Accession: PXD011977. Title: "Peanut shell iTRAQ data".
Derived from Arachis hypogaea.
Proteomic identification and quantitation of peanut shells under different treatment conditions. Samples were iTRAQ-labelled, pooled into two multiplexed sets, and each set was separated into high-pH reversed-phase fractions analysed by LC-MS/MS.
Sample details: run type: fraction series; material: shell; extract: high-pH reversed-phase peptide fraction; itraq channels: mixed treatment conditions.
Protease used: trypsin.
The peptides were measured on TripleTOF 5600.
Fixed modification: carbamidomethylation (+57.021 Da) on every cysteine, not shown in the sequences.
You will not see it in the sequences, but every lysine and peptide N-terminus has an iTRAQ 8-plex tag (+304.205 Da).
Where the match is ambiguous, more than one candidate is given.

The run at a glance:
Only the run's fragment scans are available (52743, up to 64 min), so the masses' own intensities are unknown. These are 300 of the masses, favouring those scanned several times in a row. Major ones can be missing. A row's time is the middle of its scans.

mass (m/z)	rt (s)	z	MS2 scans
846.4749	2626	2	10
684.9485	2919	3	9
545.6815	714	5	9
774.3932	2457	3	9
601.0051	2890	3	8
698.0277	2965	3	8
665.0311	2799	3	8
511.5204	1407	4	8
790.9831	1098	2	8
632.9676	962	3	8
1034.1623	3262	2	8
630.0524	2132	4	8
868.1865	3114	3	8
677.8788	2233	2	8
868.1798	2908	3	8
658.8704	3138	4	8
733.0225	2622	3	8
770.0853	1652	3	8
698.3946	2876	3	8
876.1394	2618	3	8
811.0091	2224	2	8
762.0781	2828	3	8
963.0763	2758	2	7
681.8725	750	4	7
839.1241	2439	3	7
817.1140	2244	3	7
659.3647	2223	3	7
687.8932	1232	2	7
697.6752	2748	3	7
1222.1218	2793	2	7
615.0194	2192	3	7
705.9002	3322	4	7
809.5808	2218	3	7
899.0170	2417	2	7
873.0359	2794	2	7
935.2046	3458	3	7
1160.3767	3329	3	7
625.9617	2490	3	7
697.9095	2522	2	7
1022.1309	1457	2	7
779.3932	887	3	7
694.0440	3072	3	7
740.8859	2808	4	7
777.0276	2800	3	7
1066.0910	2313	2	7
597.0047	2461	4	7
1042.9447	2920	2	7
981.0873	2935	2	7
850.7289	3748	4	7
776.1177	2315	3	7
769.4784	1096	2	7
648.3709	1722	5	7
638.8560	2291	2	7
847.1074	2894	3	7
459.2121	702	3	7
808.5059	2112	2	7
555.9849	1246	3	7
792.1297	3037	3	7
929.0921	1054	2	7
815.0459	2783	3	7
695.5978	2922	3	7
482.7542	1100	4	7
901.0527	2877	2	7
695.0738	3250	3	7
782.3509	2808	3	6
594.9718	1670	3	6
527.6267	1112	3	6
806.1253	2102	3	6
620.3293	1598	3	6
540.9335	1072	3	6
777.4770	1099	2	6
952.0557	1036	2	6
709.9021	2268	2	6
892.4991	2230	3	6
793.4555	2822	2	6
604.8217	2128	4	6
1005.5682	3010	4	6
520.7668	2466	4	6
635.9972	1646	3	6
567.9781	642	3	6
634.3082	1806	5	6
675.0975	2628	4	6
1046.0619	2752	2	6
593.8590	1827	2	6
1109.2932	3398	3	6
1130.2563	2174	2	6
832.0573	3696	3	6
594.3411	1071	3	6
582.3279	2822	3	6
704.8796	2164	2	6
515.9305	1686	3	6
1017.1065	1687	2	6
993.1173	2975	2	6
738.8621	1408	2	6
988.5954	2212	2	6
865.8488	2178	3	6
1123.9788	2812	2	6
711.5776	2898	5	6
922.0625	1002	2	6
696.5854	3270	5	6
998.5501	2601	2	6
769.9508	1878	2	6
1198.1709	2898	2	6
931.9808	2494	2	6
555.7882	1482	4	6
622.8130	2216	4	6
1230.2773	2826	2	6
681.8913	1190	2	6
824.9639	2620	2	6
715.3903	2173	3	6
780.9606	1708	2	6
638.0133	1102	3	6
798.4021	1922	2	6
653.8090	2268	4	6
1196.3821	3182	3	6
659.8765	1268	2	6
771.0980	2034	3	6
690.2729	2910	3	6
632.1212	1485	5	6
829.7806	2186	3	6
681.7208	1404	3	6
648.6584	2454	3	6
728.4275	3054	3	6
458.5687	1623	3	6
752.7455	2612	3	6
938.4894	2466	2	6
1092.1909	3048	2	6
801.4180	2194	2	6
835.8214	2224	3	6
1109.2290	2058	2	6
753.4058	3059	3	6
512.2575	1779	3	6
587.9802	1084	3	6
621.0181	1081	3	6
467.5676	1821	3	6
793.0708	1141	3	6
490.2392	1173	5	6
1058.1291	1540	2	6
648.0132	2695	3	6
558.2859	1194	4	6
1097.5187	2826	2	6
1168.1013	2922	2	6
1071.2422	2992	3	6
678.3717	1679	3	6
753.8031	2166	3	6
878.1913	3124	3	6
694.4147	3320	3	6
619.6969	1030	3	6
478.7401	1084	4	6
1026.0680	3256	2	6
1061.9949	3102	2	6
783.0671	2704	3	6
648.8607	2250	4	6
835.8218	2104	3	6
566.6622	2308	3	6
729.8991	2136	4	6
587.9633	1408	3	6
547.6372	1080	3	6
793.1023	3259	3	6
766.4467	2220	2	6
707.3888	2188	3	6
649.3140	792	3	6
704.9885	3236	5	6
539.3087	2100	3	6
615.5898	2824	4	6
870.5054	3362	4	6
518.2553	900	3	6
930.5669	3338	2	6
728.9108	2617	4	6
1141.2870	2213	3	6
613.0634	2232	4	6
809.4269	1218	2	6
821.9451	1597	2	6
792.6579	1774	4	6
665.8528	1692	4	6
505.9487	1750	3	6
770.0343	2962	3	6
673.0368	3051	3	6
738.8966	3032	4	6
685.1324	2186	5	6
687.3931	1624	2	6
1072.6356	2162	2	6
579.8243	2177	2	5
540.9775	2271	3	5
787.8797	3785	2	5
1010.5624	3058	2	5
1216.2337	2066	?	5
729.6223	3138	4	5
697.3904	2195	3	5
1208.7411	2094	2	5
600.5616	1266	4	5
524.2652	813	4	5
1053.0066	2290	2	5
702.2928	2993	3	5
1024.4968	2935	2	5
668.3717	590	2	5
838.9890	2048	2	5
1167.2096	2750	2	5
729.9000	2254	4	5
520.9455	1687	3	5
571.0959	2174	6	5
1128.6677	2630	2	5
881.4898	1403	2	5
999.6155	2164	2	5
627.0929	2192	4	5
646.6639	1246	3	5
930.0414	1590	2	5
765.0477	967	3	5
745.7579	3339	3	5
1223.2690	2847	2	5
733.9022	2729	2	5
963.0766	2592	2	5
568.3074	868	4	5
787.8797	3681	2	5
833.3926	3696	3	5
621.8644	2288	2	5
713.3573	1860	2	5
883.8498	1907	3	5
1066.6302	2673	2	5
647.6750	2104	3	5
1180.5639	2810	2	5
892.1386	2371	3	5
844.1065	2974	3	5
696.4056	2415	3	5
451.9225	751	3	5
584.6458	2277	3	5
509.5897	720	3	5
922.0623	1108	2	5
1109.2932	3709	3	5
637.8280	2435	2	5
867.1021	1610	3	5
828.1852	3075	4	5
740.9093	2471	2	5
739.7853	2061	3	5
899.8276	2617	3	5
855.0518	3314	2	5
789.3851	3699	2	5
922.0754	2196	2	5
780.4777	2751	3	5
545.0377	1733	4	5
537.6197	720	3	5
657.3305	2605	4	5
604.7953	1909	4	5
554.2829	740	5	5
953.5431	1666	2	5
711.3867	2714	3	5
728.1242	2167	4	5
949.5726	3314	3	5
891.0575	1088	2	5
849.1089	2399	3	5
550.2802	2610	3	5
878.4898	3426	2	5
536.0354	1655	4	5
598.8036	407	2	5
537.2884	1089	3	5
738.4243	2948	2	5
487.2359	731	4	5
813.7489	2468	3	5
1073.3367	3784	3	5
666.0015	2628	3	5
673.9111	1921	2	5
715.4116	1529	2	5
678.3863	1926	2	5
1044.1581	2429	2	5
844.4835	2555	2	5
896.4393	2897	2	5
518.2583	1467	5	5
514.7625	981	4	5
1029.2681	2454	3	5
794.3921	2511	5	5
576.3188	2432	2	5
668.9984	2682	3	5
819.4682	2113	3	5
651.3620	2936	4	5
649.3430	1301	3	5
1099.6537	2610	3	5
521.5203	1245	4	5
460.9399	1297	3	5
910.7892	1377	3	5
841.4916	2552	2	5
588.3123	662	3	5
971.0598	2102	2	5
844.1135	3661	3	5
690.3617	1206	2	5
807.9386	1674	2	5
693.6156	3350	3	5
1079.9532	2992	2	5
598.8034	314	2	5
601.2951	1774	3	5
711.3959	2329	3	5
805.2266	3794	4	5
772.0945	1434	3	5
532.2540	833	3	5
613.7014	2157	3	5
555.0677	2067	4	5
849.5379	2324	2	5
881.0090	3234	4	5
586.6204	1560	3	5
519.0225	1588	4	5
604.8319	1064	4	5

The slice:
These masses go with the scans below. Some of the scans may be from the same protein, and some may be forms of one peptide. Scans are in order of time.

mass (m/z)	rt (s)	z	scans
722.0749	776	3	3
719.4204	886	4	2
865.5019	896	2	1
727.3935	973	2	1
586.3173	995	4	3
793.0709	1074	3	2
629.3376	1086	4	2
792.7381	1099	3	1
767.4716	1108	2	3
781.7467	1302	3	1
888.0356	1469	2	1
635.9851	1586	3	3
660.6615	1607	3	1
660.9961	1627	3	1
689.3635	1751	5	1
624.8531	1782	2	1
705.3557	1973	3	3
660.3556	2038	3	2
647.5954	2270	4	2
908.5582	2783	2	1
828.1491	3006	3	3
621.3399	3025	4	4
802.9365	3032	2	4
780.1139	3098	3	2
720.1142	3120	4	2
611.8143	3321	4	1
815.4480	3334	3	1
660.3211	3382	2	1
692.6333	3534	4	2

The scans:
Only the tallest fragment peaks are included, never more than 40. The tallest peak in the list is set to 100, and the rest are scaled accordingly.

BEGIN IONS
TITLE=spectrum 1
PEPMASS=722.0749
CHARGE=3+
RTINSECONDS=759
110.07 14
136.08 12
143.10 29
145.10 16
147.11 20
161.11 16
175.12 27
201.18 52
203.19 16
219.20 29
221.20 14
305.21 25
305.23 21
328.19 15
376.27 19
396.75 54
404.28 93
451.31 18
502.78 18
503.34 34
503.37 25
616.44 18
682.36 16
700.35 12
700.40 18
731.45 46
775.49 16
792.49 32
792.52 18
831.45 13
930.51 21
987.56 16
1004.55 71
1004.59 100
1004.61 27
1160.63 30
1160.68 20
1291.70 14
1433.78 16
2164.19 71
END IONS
Hits: {"VVIDAATADPDGQKR": "99%"}
From: ATP citrate synthase (Ahy_A05g025243, A0A445D8E6)
Fragment assignments: y1 at 175.12 | y4 at 792.49 | y4 2+ at 396.75 | y6 at 1004.59 | y9 at 1291.70 | y11 at 1433.78 | y13 2+ at 831.45 | b1 at 404.28 | b2 at 503.34 | b3 at 616.44 | b4 at 731.45 | b9 at 1160.63 | y4-NH3 at 775.49 | y6-NH3 at 987.56

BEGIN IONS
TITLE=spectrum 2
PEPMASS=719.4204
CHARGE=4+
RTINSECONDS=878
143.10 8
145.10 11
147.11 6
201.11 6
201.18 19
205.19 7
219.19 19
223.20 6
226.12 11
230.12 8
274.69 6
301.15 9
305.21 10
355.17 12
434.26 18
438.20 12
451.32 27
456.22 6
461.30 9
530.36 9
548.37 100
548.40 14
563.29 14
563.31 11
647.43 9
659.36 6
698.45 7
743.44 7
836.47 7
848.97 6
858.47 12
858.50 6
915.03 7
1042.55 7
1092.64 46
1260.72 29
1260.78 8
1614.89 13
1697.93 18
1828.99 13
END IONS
Hits: {"EEPKPAPQETLVTQAVPK": "99%"}
From: Proton pump-interactor (Ahy_A08g040268, A0A445BYS0)
Fragment assignments: y1 at 451.32 | y2 at 548.37 | y2 2+ at 274.69 | y3 at 647.43 | y9 at 1260.78 | b1 at 434.26 | b2 at 563.29 | b4 at 1092.64 | b6 at 1260.72 | b8 2+ at 743.44 | b9 at 1614.89 | b10 2+ at 858.47 | b11 at 1828.99 | b11 2+ at 915.03 | y2-H2O at 530.36 | b10-H2O at 1697.93 | PQ internal at 226.12 | TQA internal at 301.15 | PKPA internal at 698.45 | whole tag at 305.21

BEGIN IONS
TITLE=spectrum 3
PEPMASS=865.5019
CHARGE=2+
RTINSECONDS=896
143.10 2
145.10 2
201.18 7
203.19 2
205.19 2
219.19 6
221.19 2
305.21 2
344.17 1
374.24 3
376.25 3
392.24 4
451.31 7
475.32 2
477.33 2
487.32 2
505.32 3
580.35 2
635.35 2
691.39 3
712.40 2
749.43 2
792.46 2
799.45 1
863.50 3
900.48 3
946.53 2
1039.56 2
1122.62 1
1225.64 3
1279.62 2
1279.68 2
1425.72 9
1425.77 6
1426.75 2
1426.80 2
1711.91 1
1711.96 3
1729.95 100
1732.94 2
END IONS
Hits: {"SIGETATWEK": "60%", "SLGETATWEK": "35%"}
From: a variant or close relative of threonine--tRNA ligase (Ahy_B05g078269, A0A444Z6Q5)
Fragment assignments (first sequence): y1 at 451.31 | y2 at 580.35 | y6 at 1039.56 | y8 at 1225.64 | b1 at 392.24 | b2 at 505.32 | b4 at 691.39 | b5 at 792.46 | b9 at 1279.62 | b2-H2O at 487.32 | b7-H2O at 946.53 | a2 at 477.33 | p at 1729.95

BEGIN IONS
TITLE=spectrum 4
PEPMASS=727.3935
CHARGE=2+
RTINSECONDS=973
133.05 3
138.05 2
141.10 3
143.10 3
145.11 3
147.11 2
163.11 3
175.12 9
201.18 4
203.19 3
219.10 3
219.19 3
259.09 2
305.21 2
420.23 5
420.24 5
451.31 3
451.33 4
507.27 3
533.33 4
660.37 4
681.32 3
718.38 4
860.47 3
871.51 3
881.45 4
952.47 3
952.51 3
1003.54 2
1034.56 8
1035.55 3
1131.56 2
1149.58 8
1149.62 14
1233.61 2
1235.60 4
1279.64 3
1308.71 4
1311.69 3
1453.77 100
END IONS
Hits: {"DSSSISAIVDR": "99%"}
From: Protein NRT1/ PTR FAMILY 4.6 (Ahy_B03g062621, A0A444ZV86)
Fragment assignments: y1 at 175.12 | y6 at 660.37 | y8 at 860.47 | y10 at 1034.56 | b1 at 420.24 | b2 at 507.27 | b6 at 881.45 | b7 at 952.47 | b10 at 1279.64 | p-H2O 2+ at 718.38 | p at 1453.77 | whole tag at 305.21

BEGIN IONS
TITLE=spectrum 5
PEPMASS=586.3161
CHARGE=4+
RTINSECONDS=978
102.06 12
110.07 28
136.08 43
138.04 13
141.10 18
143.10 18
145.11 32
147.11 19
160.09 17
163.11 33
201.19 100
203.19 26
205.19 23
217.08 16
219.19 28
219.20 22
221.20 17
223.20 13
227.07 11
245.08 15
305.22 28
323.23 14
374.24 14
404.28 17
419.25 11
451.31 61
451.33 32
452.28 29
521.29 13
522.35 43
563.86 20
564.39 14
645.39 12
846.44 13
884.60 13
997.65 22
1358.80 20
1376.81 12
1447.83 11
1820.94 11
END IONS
Hits: {"FKLEYSAEDEAK": "99%"}
From: threonine--tRNA ligase (Ahy_B05g078269, A0A444Z6Q5)
Fragment assignments: y1 at 451.31 | y2 at 522.35 | b1 at 452.28 | b2 at 884.60 | b3 at 997.65 | b4 2+ at 563.86 | b5 2+ at 645.39 | b6 at 1376.81 | b7 at 1447.83 | b9 2+ at 846.44 | b10 at 1820.94 | b6-H2O at 1358.80 | immonium Y at 136.08

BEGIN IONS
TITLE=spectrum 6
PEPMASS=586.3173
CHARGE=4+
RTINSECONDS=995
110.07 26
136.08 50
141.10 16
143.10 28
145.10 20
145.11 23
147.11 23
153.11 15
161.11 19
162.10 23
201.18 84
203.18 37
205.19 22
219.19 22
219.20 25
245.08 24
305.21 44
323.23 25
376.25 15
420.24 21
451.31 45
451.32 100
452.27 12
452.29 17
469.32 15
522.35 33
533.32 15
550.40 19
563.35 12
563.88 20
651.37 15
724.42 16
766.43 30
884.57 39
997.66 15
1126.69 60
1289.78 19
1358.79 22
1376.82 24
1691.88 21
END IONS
Same precursor as scan 5 and at about the same time. The peaks in common include that scan's b1, b3, b6, y1 and y2.
Hits: {"FKLEYSAEDEAK": "99%"}
From: threonine--tRNA ligase (Ahy_B05g078269, A0A444Z6Q5)
Fragment assignments: y1 at 451.32 | y2 at 522.35 | y4 at 766.43 | b1 at 452.29 | b2 at 884.57 | b3 at 997.66 | b4 at 1126.69 | b5 at 1289.78 | b6 at 1376.82 | b7 2+ at 724.42 | b9 at 1691.88 | b6-H2O at 1358.79 | immonium Y at 136.08 | whole tag at 305.21

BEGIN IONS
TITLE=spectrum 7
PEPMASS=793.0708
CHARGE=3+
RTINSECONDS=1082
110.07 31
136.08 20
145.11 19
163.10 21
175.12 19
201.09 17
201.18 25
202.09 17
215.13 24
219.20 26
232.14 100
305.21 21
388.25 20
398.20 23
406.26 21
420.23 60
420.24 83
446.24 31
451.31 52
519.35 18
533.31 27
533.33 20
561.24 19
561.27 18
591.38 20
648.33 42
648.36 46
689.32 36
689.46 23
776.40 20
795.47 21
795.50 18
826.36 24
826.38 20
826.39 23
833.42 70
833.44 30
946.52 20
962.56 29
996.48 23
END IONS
Hits: {"DIN(deam)GAGINSSFAVHQDVDGR": "90%"}
From: Ketol-acid reductoisomerase, chloroplastic (Ahy_A08g039902, A0A445BXM8)
Fragment assignments: y1 at 175.12 | y2 at 232.14 | y4 at 446.24 | y5 at 561.27 | y6 at 689.32 | y7 at 826.38 | y9 at 996.48 | b1 at 420.24 | b2 at 533.33 | b3 at 648.36 | b5 at 776.40 | b6 at 833.44 | b7 at 946.52 | immonium H at 110.07 | whole tag at 305.21

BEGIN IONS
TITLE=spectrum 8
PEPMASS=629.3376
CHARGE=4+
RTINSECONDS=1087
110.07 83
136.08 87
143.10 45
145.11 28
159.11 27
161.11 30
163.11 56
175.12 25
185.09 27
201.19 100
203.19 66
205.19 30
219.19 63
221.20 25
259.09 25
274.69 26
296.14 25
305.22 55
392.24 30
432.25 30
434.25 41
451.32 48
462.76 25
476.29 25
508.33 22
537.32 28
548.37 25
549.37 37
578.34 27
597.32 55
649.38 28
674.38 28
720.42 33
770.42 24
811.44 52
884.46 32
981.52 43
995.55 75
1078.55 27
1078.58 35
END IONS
Hits: {"GGGPTHLAILSQPPDTVHGSLR": "90%"}
From: a variant or close relative of phosphoenolpyruvate carboxylase (Ahy_A03g014768, A0A445DYI0)
Fragment assignments: y1 at 175.12 | y4 at 432.25 | y8 at 884.46 | y9 at 981.52 | y10 at 1078.58 | b3 at 476.29 | b5 at 674.38 | b6 at 811.44 | b7 2+ at 462.76 | b8 at 995.55 | immonium H at 110.07

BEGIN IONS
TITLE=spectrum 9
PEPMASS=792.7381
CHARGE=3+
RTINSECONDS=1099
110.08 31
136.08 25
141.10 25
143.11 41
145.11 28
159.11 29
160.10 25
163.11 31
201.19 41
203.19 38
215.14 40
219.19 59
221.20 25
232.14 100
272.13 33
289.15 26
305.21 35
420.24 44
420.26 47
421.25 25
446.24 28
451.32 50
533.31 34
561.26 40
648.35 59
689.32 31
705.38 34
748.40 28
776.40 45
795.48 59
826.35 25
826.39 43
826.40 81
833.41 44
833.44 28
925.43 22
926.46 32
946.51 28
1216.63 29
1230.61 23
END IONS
Compared with scan 7, this peptide measures about 1.00 Da lighter. Recurring here: scan 7's b1, y2, y4, y5, y6 and y7.
Hits: {"DINGAGINSSFAVHQDVDGR": "90%"}
From: Ketol-acid reductoisomerase, chloroplastic (Ahy_A08g039902, A0A445BXM8)
Fragment assignments: y2 at 232.14 | y4 at 446.24 | y5 at 561.26 | y6 at 689.32 | y7 at 826.39 | y11 at 1230.61 | b1 at 420.24 | b2 at 533.31 | y5-H2O 2+ at 272.13 | b10-NH3 at 1216.63

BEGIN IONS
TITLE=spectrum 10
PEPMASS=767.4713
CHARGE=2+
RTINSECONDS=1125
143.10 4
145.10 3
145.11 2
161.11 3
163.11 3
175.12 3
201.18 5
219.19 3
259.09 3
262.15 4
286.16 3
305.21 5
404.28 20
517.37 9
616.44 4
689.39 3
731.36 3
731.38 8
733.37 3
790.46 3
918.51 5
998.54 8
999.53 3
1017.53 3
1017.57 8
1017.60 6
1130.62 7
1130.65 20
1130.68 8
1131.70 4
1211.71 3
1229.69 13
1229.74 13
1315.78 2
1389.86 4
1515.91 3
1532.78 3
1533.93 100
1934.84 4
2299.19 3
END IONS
Hits: {"VIVQTSSVIQR": "99%"}
From: non-specific serine/threonine protein kinase (Ahy_B04g073476, A0A444ZQI3)
Fragment assignments: y1 at 175.12 | y6 at 689.39 | y7 at 790.46 | y8 at 918.51 | y9 at 1017.57 | y10 at 1130.65 | b1 at 404.28 | b2 at 517.37 | b3 at 616.44 | p at 1533.93

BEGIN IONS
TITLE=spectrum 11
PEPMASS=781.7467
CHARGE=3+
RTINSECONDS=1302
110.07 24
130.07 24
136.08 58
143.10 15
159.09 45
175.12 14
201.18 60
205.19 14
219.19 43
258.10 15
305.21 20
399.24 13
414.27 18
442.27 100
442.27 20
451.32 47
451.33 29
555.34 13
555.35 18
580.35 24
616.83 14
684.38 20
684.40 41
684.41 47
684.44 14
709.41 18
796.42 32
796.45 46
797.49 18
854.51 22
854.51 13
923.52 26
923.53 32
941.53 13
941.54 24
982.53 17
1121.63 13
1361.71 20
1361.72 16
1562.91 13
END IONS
Hits: {"HLEIGSYQEWSEEK": "99%"}
From: phosphoenolpyruvate carboxylase (Ahy_A03g014768, A0A445DYI0)
Fragment assignments: y1 at 451.32 | y2 at 580.35 | y3 at 709.41 | y4 at 796.45 | y5 at 982.53 | b1 at 442.27 | b2 at 555.35 | b3 at 684.40 | b4 at 797.49 | b4 2+ at 399.24 | b5 at 854.51 | b6 at 941.54 | b8 2+ at 616.83 | b9 at 1361.71 | b6-H2O at 923.53 | immonium H at 110.07 | immonium Y at 136.08 | immonium W at 159.09

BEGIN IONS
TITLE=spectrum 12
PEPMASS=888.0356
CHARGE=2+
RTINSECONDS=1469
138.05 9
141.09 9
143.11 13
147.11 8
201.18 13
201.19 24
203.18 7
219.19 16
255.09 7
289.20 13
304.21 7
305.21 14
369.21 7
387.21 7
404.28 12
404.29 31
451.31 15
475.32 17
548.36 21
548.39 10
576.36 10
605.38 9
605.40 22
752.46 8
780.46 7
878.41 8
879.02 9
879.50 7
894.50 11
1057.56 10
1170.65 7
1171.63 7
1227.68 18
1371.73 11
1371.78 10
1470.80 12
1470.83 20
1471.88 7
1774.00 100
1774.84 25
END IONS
Hits: {"VATGFNYLGPK": "99%"}
From: ATP phosphoribosyltransferase (Ahy_B04g069254, A0A444ZC22)
Fragment assignments: y1 at 451.31 | y2 at 548.36 | y3 at 605.40 | y10 at 1371.78 | b1 at 404.28 | b2 at 475.32 | b3 at 576.36 | b5 at 780.46 | b6 at 894.50 | b7 at 1057.56 | b8 at 1170.65 | b9 at 1227.68 | a5 at 752.46 | p-H2O 2+ at 879.02 | p-NH3 2+ at 879.50 | whole tag at 305.21

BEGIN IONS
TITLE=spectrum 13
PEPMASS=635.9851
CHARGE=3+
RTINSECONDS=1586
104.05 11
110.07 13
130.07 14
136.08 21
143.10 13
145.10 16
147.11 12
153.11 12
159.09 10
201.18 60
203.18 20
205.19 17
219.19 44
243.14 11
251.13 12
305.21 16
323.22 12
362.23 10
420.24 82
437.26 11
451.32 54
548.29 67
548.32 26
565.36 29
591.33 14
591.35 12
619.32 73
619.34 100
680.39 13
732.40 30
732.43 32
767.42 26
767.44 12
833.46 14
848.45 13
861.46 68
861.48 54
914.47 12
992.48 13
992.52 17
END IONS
Hits: {"DQALEMFSDNK": "99%"}
From: threonine--tRNA ligase (Ahy_B05g078269, A0A444Z6Q5)
Fragment assignments: y1 at 451.32 | y2 at 565.36 | y3 at 680.39 | y4 at 767.42 | y5 at 914.47 | b1 at 420.24 | b2 at 548.29 | b3 at 619.34 | b4 at 732.43 | b5 at 861.46 | b6 at 992.52 | LE internal at 243.14 | immonium M at 104.05 | whole tag at 305.21

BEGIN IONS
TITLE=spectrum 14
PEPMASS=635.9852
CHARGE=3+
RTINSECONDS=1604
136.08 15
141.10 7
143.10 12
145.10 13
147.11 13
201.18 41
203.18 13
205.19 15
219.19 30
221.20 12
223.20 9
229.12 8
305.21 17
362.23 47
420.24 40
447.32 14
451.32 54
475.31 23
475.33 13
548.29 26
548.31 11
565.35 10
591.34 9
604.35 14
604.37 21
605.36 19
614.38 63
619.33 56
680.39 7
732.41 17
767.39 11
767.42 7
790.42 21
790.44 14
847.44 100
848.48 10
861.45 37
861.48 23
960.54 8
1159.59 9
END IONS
The same precursor as scan 13 and at about the same time. Shared peaks include that scan's b2, b3, b4, b5, y1, y2, y3 and y4.
Hits: {"DQALEMFSDNK": "99%"}
From: threonine--tRNA ligase (Ahy_B05g078269, A0A444Z6Q5)
Fragment assignments: y1 at 451.32 | y2 at 565.35 | y3 at 680.39 | y4 at 767.42 | b1 at 420.24 | b2 at 548.29 | b3 at 619.33 | b4 at 732.41 | b5 at 861.45 | a3 at 591.34 | whole tag at 305.21

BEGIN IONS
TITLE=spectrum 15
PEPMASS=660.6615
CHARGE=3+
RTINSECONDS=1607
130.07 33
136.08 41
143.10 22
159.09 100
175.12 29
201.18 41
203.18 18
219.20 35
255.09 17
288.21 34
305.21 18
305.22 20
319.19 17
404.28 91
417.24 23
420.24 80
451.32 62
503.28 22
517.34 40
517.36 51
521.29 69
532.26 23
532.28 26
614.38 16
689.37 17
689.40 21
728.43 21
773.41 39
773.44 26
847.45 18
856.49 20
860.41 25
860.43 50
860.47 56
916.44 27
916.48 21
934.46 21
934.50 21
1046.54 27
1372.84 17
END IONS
Hits: {"DTPATGSWSIQDELR": "99%"}
From: Protein KAKU4 (Ahy_B08g089639, A0A444XYE4)
Fragment assignments: y1 at 175.12 | y2 at 288.21 | y3 at 417.24 | y4 at 532.26 | y6 at 773.41 | y7 at 860.43 | y8 at 1046.54 | b1 at 420.24 | b2 at 521.29 | b4 at 689.37 | b6 at 847.45 | b7 at 934.46 | b2-H2O at 503.28 | b7-H2O at 916.48 | immonium W at 159.09

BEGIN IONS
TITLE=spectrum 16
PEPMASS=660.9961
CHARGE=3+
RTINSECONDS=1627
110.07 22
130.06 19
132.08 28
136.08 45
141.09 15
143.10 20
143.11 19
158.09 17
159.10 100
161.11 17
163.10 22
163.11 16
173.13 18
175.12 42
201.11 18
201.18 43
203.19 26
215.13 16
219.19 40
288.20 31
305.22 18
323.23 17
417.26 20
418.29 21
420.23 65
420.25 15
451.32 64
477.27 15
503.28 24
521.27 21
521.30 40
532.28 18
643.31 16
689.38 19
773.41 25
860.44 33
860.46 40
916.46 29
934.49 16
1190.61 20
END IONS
Hits: {"DTPATGSWSIQDELR isolated at M+1": "99%"}
From: Protein KAKU4 (Ahy_B08g089639, A0A444XYE4)
Fragment assignments: y1 at 175.12 | y2 at 288.20 | y3 at 417.26 | y4 at 532.28 | y6 at 773.41 | y7 at 860.44 | y10 at 1190.61 | b1 at 420.23 | b2 at 521.30 | b4 at 689.38 | b7 at 934.49 | y1-NH3 at 158.09 | y5-NH3 at 643.31 | b2-H2O at 503.28 | b7-H2O at 916.46 | immonium W at 159.10 | whole tag at 305.22

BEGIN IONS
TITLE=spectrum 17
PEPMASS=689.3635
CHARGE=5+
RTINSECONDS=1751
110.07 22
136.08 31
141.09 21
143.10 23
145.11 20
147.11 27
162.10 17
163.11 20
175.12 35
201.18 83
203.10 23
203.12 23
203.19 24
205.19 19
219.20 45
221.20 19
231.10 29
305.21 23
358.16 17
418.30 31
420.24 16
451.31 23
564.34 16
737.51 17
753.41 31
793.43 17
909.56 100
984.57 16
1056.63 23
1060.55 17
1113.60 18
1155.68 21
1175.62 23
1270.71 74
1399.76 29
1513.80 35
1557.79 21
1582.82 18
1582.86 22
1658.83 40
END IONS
Hits: {"KGDFVDENSAITESDLEETFKR": "99%"}
From: a variant or close relative of phosphoenolpyruvate carboxylase (Ahy_A03g014768, A0A445DYI0)
Fragment assignments: y1 at 175.12 | y5 at 984.57 | y6 at 1113.60 | y10 at 1557.79 | y11 at 1658.83 | b1 at 737.51 | b3 at 909.56 | b4 at 1056.63 | b5 at 1155.68 | b6 at 1270.71 | b7 at 1399.76 | b8 at 1513.80 | b9-H2O at 1582.82 | whole tag at 305.21

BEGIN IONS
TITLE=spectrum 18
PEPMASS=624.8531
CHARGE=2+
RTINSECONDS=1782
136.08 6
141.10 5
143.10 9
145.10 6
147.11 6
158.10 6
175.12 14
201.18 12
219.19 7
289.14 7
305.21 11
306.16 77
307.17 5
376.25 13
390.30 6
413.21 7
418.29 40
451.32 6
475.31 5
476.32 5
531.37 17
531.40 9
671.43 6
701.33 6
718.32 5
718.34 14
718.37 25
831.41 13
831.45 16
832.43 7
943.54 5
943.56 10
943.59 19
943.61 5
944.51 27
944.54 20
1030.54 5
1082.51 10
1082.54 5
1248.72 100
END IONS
Hits: {"ILPSLDMR": "90%"}
From: Proton pump-interactor (Ahy_A08g040268, A0A445BYS0)
Fragment assignments: y1 at 175.12 | y2 at 306.16 | y6 at 718.37 | y7 at 831.45 | b1 at 418.29 | b6 at 943.59 | y1-NH3 at 158.10 | y2-NH3 at 289.14 | y6-NH3 at 701.33 | a1 at 390.30 | PSLD internal at 413.21 | whole tag at 305.21

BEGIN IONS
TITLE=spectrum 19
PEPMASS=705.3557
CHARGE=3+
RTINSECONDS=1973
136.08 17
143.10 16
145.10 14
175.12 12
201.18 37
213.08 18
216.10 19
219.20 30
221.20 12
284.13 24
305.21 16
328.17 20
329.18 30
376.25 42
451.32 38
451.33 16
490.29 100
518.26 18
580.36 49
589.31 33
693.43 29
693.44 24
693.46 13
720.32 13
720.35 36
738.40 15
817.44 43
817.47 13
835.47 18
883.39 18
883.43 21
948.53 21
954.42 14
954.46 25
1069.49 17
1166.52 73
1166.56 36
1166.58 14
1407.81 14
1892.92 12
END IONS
Hits: {"ANPFTLPDAYMASQQR": "99%"}
From: TBCC domain-containing protein 1 (Ahy_A06g026663, A0A445CL94)
Fragment assignments: y1 at 175.12 | y4 at 518.26 | y5 at 589.31 | y6 at 720.35 | y7 at 883.43 | y8 at 954.46 | y9 at 1069.49 | y10 at 1166.52 | b1 at 376.25 | b2 at 490.29 | b5 at 835.47 | b6 at 948.53 | b5-H2O at 817.44 | SQ internal at 216.10 | PDA internal at 284.13 | immonium Y at 136.08

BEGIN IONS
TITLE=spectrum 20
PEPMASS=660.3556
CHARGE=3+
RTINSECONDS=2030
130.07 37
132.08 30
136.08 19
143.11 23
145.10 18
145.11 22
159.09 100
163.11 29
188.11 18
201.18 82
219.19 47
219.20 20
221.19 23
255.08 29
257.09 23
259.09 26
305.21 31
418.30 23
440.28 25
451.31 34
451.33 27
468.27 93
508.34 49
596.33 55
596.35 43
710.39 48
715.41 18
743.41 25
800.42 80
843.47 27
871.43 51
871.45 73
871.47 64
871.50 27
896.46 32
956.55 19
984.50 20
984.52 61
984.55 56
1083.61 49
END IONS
Hits: {"YQFGALVWSDGK": "99%"}
From: non-specific serine/threonine protein kinase (Ahy_B04g073476, A0A444ZQI3)
Fragment assignments: y1 at 451.31 | y2 at 508.34 | y4 at 710.39 | y5 at 896.46 | b1 at 468.27 | b2 at 596.33 | b3 at 743.41 | b4 at 800.42 | b5 at 871.45 | b6 at 984.55 | b7 at 1083.61 | a1 at 440.28 | a3 at 715.41 | immonium Y at 136.08 | immonium W at 159.09 | whole tag at 305.21

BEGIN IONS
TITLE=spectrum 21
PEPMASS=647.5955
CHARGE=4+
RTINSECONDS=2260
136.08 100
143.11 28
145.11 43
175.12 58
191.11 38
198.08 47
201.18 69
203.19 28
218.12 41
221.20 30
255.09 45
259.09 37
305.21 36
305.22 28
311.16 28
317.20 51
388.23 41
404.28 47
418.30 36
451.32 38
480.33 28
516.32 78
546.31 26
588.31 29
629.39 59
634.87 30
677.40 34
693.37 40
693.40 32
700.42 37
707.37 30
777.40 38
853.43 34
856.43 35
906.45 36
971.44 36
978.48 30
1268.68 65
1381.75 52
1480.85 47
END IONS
Hits: {"VSDDDKLVEYDALLLDR": "90%"}
From: a variant or close relative of phosphoenolpyruvate carboxylase (Ahy_A03g014768, A0A445DYI0)
Fragment assignments: y1 at 175.12 | y4 at 516.32 | y5 at 629.39 | b1 at 404.28 | b6 at 1268.68 | b7 at 1381.75 | b8 at 1480.85 | immonium Y at 136.08

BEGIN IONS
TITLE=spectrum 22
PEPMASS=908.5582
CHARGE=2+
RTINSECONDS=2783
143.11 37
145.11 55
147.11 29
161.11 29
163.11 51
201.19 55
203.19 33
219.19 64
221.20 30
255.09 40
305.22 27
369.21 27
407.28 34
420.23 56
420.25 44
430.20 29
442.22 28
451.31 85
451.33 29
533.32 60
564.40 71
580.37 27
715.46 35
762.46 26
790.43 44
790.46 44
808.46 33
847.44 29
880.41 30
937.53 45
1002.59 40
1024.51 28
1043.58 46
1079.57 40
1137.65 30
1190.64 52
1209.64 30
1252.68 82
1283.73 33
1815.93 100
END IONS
Hits: {"DLSGLFSLDLK": "99%"}
From: Hexosyltransferase (Ahy_A08g039737, A0A445BXE3)
Fragment assignments: y1 at 451.31 | y2 at 564.40 | y9 at 1283.73 | b1 at 420.23 | b2 at 533.32 | b5 at 790.46 | b6 at 937.53 | b8 at 1137.65 | b9 at 1252.68 | a5 at 762.46

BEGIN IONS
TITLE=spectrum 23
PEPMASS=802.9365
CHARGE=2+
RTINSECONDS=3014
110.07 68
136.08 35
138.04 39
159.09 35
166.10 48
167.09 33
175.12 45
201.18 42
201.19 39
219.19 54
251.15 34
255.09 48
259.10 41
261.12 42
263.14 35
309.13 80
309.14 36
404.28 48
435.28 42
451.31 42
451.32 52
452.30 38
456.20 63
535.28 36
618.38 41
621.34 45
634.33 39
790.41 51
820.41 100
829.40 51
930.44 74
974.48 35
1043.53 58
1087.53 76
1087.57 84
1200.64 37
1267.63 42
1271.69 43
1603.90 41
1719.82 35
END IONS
Hits: {"VDDGEPLGLAAIM": "98%"}
From: Uncharacterized protein (Ahy_A06g027458, A0A445CNS5)
Fragment assignments: y2 at 263.14 | b1 at 404.28 | b3 at 634.33 | b5 at 820.41 | b8 at 1087.57 | b9 at 1200.64 | b10 at 1271.69

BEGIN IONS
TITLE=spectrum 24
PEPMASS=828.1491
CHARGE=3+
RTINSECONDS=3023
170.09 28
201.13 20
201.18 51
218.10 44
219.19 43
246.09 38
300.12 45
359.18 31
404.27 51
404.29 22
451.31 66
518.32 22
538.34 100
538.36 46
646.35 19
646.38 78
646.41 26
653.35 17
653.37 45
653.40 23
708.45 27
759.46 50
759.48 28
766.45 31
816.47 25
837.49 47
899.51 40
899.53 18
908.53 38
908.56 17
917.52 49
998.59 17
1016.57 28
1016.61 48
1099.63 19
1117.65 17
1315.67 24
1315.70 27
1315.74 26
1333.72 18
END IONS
Hits: {"VNQIGTVTESIQAALDSK": "99%"}
From: phosphopyruvate hydratase (Ahy_B10g105156, A0A444X7E6)
Fragment assignments: y1 at 451.31 | y2 at 538.34 | y3 at 653.37 | y4 at 766.45 | y5 at 837.49 | y6 at 908.53 | b1 at 404.27 | b2 at 518.32 | b3 at 646.38 | b4 at 759.46 | b5 at 816.47 | b6 at 917.52 | b7 at 1016.61 | b8 at 1117.65 | b10 at 1333.72 | b6-H2O at 899.51 | b7-H2O at 998.59 | b8-H2O at 1099.63 | b10-H2O at 1315.70

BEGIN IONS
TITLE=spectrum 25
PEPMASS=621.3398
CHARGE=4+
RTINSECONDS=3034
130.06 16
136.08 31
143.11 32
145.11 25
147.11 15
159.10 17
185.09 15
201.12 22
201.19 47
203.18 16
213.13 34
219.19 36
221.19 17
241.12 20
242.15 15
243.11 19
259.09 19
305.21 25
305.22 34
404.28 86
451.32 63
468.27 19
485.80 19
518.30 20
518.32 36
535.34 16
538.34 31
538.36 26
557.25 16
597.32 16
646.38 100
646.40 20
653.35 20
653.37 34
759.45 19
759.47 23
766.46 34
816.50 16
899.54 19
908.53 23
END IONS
The same neutral mass as scan 24, at another charge and at about the same time. The peaks in common include scan 24's b1, b2, b3, b4, y1, y3, y4 and y6.
Hits: {"VNQIGTVTESIQAALDSK": "99%"}
From: phosphopyruvate hydratase (Ahy_B10g105156, A0A444X7E6)
Fragment assignments: y1 at 451.32 | y3 at 653.37 | y4 at 766.46 | y6 at 908.53 | b1 at 404.28 | b2 at 518.32 | b3 at 646.38 | b4 at 759.47 | b5 at 816.50 | b6-H2O at 899.54

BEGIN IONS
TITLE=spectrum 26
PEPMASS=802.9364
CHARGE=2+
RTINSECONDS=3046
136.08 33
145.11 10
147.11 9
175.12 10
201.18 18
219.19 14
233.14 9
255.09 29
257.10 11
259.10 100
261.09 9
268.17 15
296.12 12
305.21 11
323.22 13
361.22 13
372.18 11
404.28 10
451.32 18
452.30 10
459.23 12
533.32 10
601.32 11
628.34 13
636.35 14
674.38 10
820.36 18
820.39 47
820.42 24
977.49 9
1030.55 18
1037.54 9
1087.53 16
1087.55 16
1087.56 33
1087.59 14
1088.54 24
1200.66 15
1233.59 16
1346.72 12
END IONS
The same precursor as scan 23. Recurring here: that scan's b1, b8 and b9.
Hits: {"VDDGEPLGLAAIM": "90%"}
From: Uncharacterized protein (Ahy_A06g027458, A0A445CNS5)
Fragment assignments: b1 at 404.28 | b5 at 820.39 | b7 at 1030.55 | b8 at 1087.55 | b9 at 1200.66 | whole tag at 305.21

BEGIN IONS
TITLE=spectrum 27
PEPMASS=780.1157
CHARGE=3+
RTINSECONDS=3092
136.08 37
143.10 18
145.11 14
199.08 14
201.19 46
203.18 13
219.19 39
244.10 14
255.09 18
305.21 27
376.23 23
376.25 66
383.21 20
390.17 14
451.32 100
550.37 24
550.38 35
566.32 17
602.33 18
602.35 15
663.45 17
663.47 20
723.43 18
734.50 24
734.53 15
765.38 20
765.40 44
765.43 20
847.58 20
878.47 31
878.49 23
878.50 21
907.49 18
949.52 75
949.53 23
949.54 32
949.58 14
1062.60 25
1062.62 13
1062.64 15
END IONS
Hits: {"APEYLALNESVIALVK": "99%"}
From: DJ-1/PfpI domain-containing protein (Ahy_A03g011231, A0A445DQ50)
Fragment assignments: y1 at 451.32 | y2 at 550.38 | y3 at 663.47 | y4 at 734.50 | y5 at 847.58 | b1 at 376.25 | b3 at 602.35 | b4 at 765.40 | b5 at 878.49 | b6 at 949.53 | b7 at 1062.62 | immonium Y at 136.08 | whole tag at 305.21

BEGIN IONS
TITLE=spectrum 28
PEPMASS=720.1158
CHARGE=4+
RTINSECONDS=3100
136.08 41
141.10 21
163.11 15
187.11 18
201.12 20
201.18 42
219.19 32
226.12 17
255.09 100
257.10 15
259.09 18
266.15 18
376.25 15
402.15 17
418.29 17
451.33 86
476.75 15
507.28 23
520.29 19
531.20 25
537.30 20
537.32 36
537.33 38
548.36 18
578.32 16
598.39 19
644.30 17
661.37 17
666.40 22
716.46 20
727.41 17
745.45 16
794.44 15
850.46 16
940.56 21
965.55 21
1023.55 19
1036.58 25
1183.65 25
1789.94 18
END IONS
Hits: {"AMALNM(ox)GMLASYDQSVEFFK": "80%", "AMALNMGM(ox)LASYDQSVEFFK": "10%"}
From: Mitochondrial dicarboxylate/tricarboxylate transporter DTC (Ahy_B10g106520, A0A444XBQ4)
Fragment assignments (first sequence): y1 at 451.33 | y2 at 598.39 | y3 at 745.45 | b1 at 376.25 | b2 at 507.28 | b3 at 578.32

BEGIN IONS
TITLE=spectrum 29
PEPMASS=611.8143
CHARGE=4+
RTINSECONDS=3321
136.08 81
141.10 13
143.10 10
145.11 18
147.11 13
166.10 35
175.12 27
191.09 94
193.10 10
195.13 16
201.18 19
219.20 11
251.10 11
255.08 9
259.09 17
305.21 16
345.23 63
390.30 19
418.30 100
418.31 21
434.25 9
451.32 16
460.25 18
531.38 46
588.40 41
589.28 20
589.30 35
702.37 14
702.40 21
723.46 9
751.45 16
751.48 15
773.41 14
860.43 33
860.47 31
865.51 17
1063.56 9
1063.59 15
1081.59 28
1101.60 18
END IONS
Hits: {"LIGYNTDYVGAISAIEDGLR": "99%"}
From: Uncharacterized protein (Ahy_A03g011677, A0A445DRF1)
Fragment assignments: y1 at 175.12 | y3 at 345.23 | y4 at 460.25 | y5 at 589.30 | y6 at 702.37 | y7 at 773.41 | y8 at 860.47 | y11 at 1101.60 | b1 at 418.30 | b2 at 531.38 | b3 at 588.40 | b4 at 751.48 | b5 at 865.51 | b7 at 1081.59 | b7-H2O at 1063.59 | a1 at 390.30 | immonium Y at 136.08

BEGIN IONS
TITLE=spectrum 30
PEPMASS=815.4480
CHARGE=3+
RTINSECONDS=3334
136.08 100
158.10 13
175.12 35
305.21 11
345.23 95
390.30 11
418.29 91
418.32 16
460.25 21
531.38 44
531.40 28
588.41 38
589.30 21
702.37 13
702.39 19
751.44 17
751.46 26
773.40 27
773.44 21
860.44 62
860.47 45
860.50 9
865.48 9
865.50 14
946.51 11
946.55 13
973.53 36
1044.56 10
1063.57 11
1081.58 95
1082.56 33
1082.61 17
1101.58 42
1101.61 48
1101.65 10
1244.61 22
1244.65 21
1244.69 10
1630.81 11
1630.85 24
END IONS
The same neutral mass as scan 29, at another charge and at about the same time. The peaks in common include scan 29's b5, b7, y1, y3, y4, y5, y7 and y11.
Hits: {"LIGYNTDYVGAISAIEDGLR": "99%"}
From: Uncharacterized protein (Ahy_A03g011677, A0A445DRF1)
Fragment assignments: y1 at 175.12 | y3 at 345.23 | y4 at 460.25 | y5 at 589.30 | y6 at 702.39 | y7 at 773.40 | y8 at 860.44 | y9 at 973.53 | y10 at 1044.56 | y11 at 1101.58 | b1 at 418.29 | b2 at 531.38 | b3 at 588.41 | b4 at 751.46 | b5 at 865.50 | b7 at 1081.58 | b8 at 1244.65 | b7-H2O at 1063.57 | a1 at 390.30 | immonium Y at 136.08

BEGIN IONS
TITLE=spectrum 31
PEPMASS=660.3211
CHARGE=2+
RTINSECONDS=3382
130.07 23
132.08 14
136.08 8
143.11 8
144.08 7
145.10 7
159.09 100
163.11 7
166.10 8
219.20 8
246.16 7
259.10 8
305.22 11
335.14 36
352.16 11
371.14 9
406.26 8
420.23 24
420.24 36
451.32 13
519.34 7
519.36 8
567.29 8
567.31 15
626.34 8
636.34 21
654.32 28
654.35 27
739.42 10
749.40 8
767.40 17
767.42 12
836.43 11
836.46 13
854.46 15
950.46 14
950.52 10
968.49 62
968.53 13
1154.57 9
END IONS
Hits: {"DFSISNWF": "99%"}
From: Plastid transcriptionally active 6 (Ahy_A08g038189, A0A445BSV8)
Fragment assignments: y2 at 352.16 | b1 at 420.24 | b2 at 567.31 | b3 at 654.35 | b4 at 767.42 | b5 at 854.46 | b6 at 968.49 | b7 at 1154.57 | b3-H2O at 636.34 | b5-H2O at 836.46 | a3 at 626.34 | immonium W at 159.09

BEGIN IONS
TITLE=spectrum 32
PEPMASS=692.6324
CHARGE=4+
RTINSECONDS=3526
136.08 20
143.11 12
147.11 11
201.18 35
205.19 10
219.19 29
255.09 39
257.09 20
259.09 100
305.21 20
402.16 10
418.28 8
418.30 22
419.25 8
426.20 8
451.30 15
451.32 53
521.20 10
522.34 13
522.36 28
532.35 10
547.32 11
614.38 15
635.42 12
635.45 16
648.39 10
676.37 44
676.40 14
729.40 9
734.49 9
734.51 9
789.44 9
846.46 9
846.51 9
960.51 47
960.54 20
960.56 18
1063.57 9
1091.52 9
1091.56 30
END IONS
Hits: {"LEELGNMLTGLDAGDSIVIAK": "90%"}
From: a variant or close relative of phosphoenolpyruvate carboxylase (Ahy_A03g014768, A0A445DYI0)
Fragment assignments: y1 at 451.32 | y2 at 522.36 | y3 at 635.45 | y4 at 734.51 | b1 at 418.30 | b3 at 676.37 | b6 at 960.54 | b7 at 1091.56 | a3 at 648.39 | whole tag at 305.21

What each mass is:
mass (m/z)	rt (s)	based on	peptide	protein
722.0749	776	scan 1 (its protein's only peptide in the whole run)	VVIDAATADPDGQKR	ATP citrate synthase (A0A445D8E6) (rests on one peptide)
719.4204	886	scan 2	EEPKPAPQETLVTQAVPK	Proton pump-interactor (A0A445BYS0)
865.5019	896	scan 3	SIGETATWEK (I or L uncertain)	a variant or close relative of threonine--tRNA ligase (A0A444Z6Q5)
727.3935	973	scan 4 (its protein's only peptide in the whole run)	DSSSISAIVDR	Protein NRT1/ PTR FAMILY 4.6 (A0A444ZV86) (rests on one peptide)
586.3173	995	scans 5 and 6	FKLEYSAEDEAK	threonine--tRNA ligase (A0A444Z6Q5)
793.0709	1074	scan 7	DIN(deam)GAGINSSFAVHQDVDGR	Ketol-acid reductoisomerase, chloroplastic (A0A445BXM8)
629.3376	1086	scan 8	GGGPTHLAILSQPPDTVHGSLR	a variant or close relative of phosphoenolpyruvate carboxylase (A0A445DYI0)
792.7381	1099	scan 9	DINGAGINSSFAVHQDVDGR	Ketol-acid reductoisomerase, chloroplastic (A0A445BXM8)
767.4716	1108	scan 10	VIVQTSSVIQR	non-specific serine/threonine protein kinase (A0A444ZQI3)
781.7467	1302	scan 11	HLEIGSYQEWSEEK	phosphoenolpyruvate carboxylase (A0A445DYI0)
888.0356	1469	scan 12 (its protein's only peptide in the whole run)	VATGFNYLGPK	ATP phosphoribosyltransferase (A0A444ZC22) (rests on one peptide)
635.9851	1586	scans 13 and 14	DQALEMFSDNK	threonine--tRNA ligase (A0A444Z6Q5)
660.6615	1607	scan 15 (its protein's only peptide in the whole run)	DTPATGSWSIQDELR	Protein KAKU4 (A0A444XYE4) (rests on one peptide)
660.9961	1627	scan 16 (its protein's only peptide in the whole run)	DTPATGSWSIQDELR isolated at M+1	Protein KAKU4 (A0A444XYE4) (rests on one peptide)
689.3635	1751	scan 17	KGDFVDENSAITESDLEETFKR	a variant or close relative of phosphoenolpyruvate carboxylase (A0A445DYI0)
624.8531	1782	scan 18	ILPSLDMR	Proton pump-interactor (A0A445BYS0)
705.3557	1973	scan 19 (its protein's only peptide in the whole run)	ANPFTLPDAYMASQQR	TBCC domain-containing protein 1 (A0A445CL94) (rests on one peptide)
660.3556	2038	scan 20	YQFGALVWSDGK	non-specific serine/threonine protein kinase (A0A444ZQI3)
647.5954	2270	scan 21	VSDDDKLVEYDALLLDR	a variant or close relative of phosphoenolpyruvate carboxylase (A0A445DYI0)
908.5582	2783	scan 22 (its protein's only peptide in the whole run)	DLSGLFSLDLK	Hexosyltransferase (A0A445BXE3) (rests on one peptide)
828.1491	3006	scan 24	VNQIGTVTESIQAALDSK	phosphopyruvate hydratase (A0A444X7E6)
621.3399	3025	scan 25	VNQIGTVTESIQAALDSK	phosphopyruvate hydratase (A0A444X7E6)
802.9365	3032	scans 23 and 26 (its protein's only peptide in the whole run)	VDDGEPLGLAAIM	Uncharacterized protein (A0A445CNS5) (rests on one peptide)
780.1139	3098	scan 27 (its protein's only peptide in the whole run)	APEYLALNESVIALVK	DJ-1/PfpI domain-containing protein (A0A445DQ50) (rests on one peptide)
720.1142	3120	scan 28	AMALNM(ox)GMLASYDQSVEFFK (site uncertain)	Mitochondrial dicarboxylate/tricarboxylate transporter DTC (A0A444XBQ4)
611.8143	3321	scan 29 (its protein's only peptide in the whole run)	LIGYNTDYVGAISAIEDGLR	Uncharacterized protein (A0A445DRF1) (rests on one peptide)
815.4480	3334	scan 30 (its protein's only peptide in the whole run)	LIGYNTDYVGAISAIEDGLR	Uncharacterized protein (A0A445DRF1) (rests on one peptide)
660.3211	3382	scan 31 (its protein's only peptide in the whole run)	DFSISNWF	Plastid transcriptionally active 6 (A0A445BSV8) (rests on one peptide)
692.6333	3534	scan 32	LEELGNMLTGLDAGDSIVIAK	a variant or close relative of phosphoenolpyruvate carboxylase (A0A445DYI0)

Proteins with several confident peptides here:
- Scans 2 and 18: 2 peptides of Proton pump-interactor (Ahy_A08g040268, A0A445BYS0). These scans cover residues 396-403 and 441-458 of its 654 residues.
- Scans 3, 5, 6, 13 and 14: 3 peptides of threonine--tRNA ligase (Ahy_B05g078269, A0A444Z6Q5) or of its close relatives.
- Scans 8, 11, 17, 21 and 32: 5 peptides of phosphoenolpyruvate carboxylase (Ahy_A03g014768, A0A445DYI0) or of its close relatives.
- Scans 10 and 20: 2 peptides of non-specific serine/threonine protein kinase (Ahy_B04g073476, A0A444ZQI3). These scans cover residues 1736-1746 and 1749-1760 of its 1773 residues.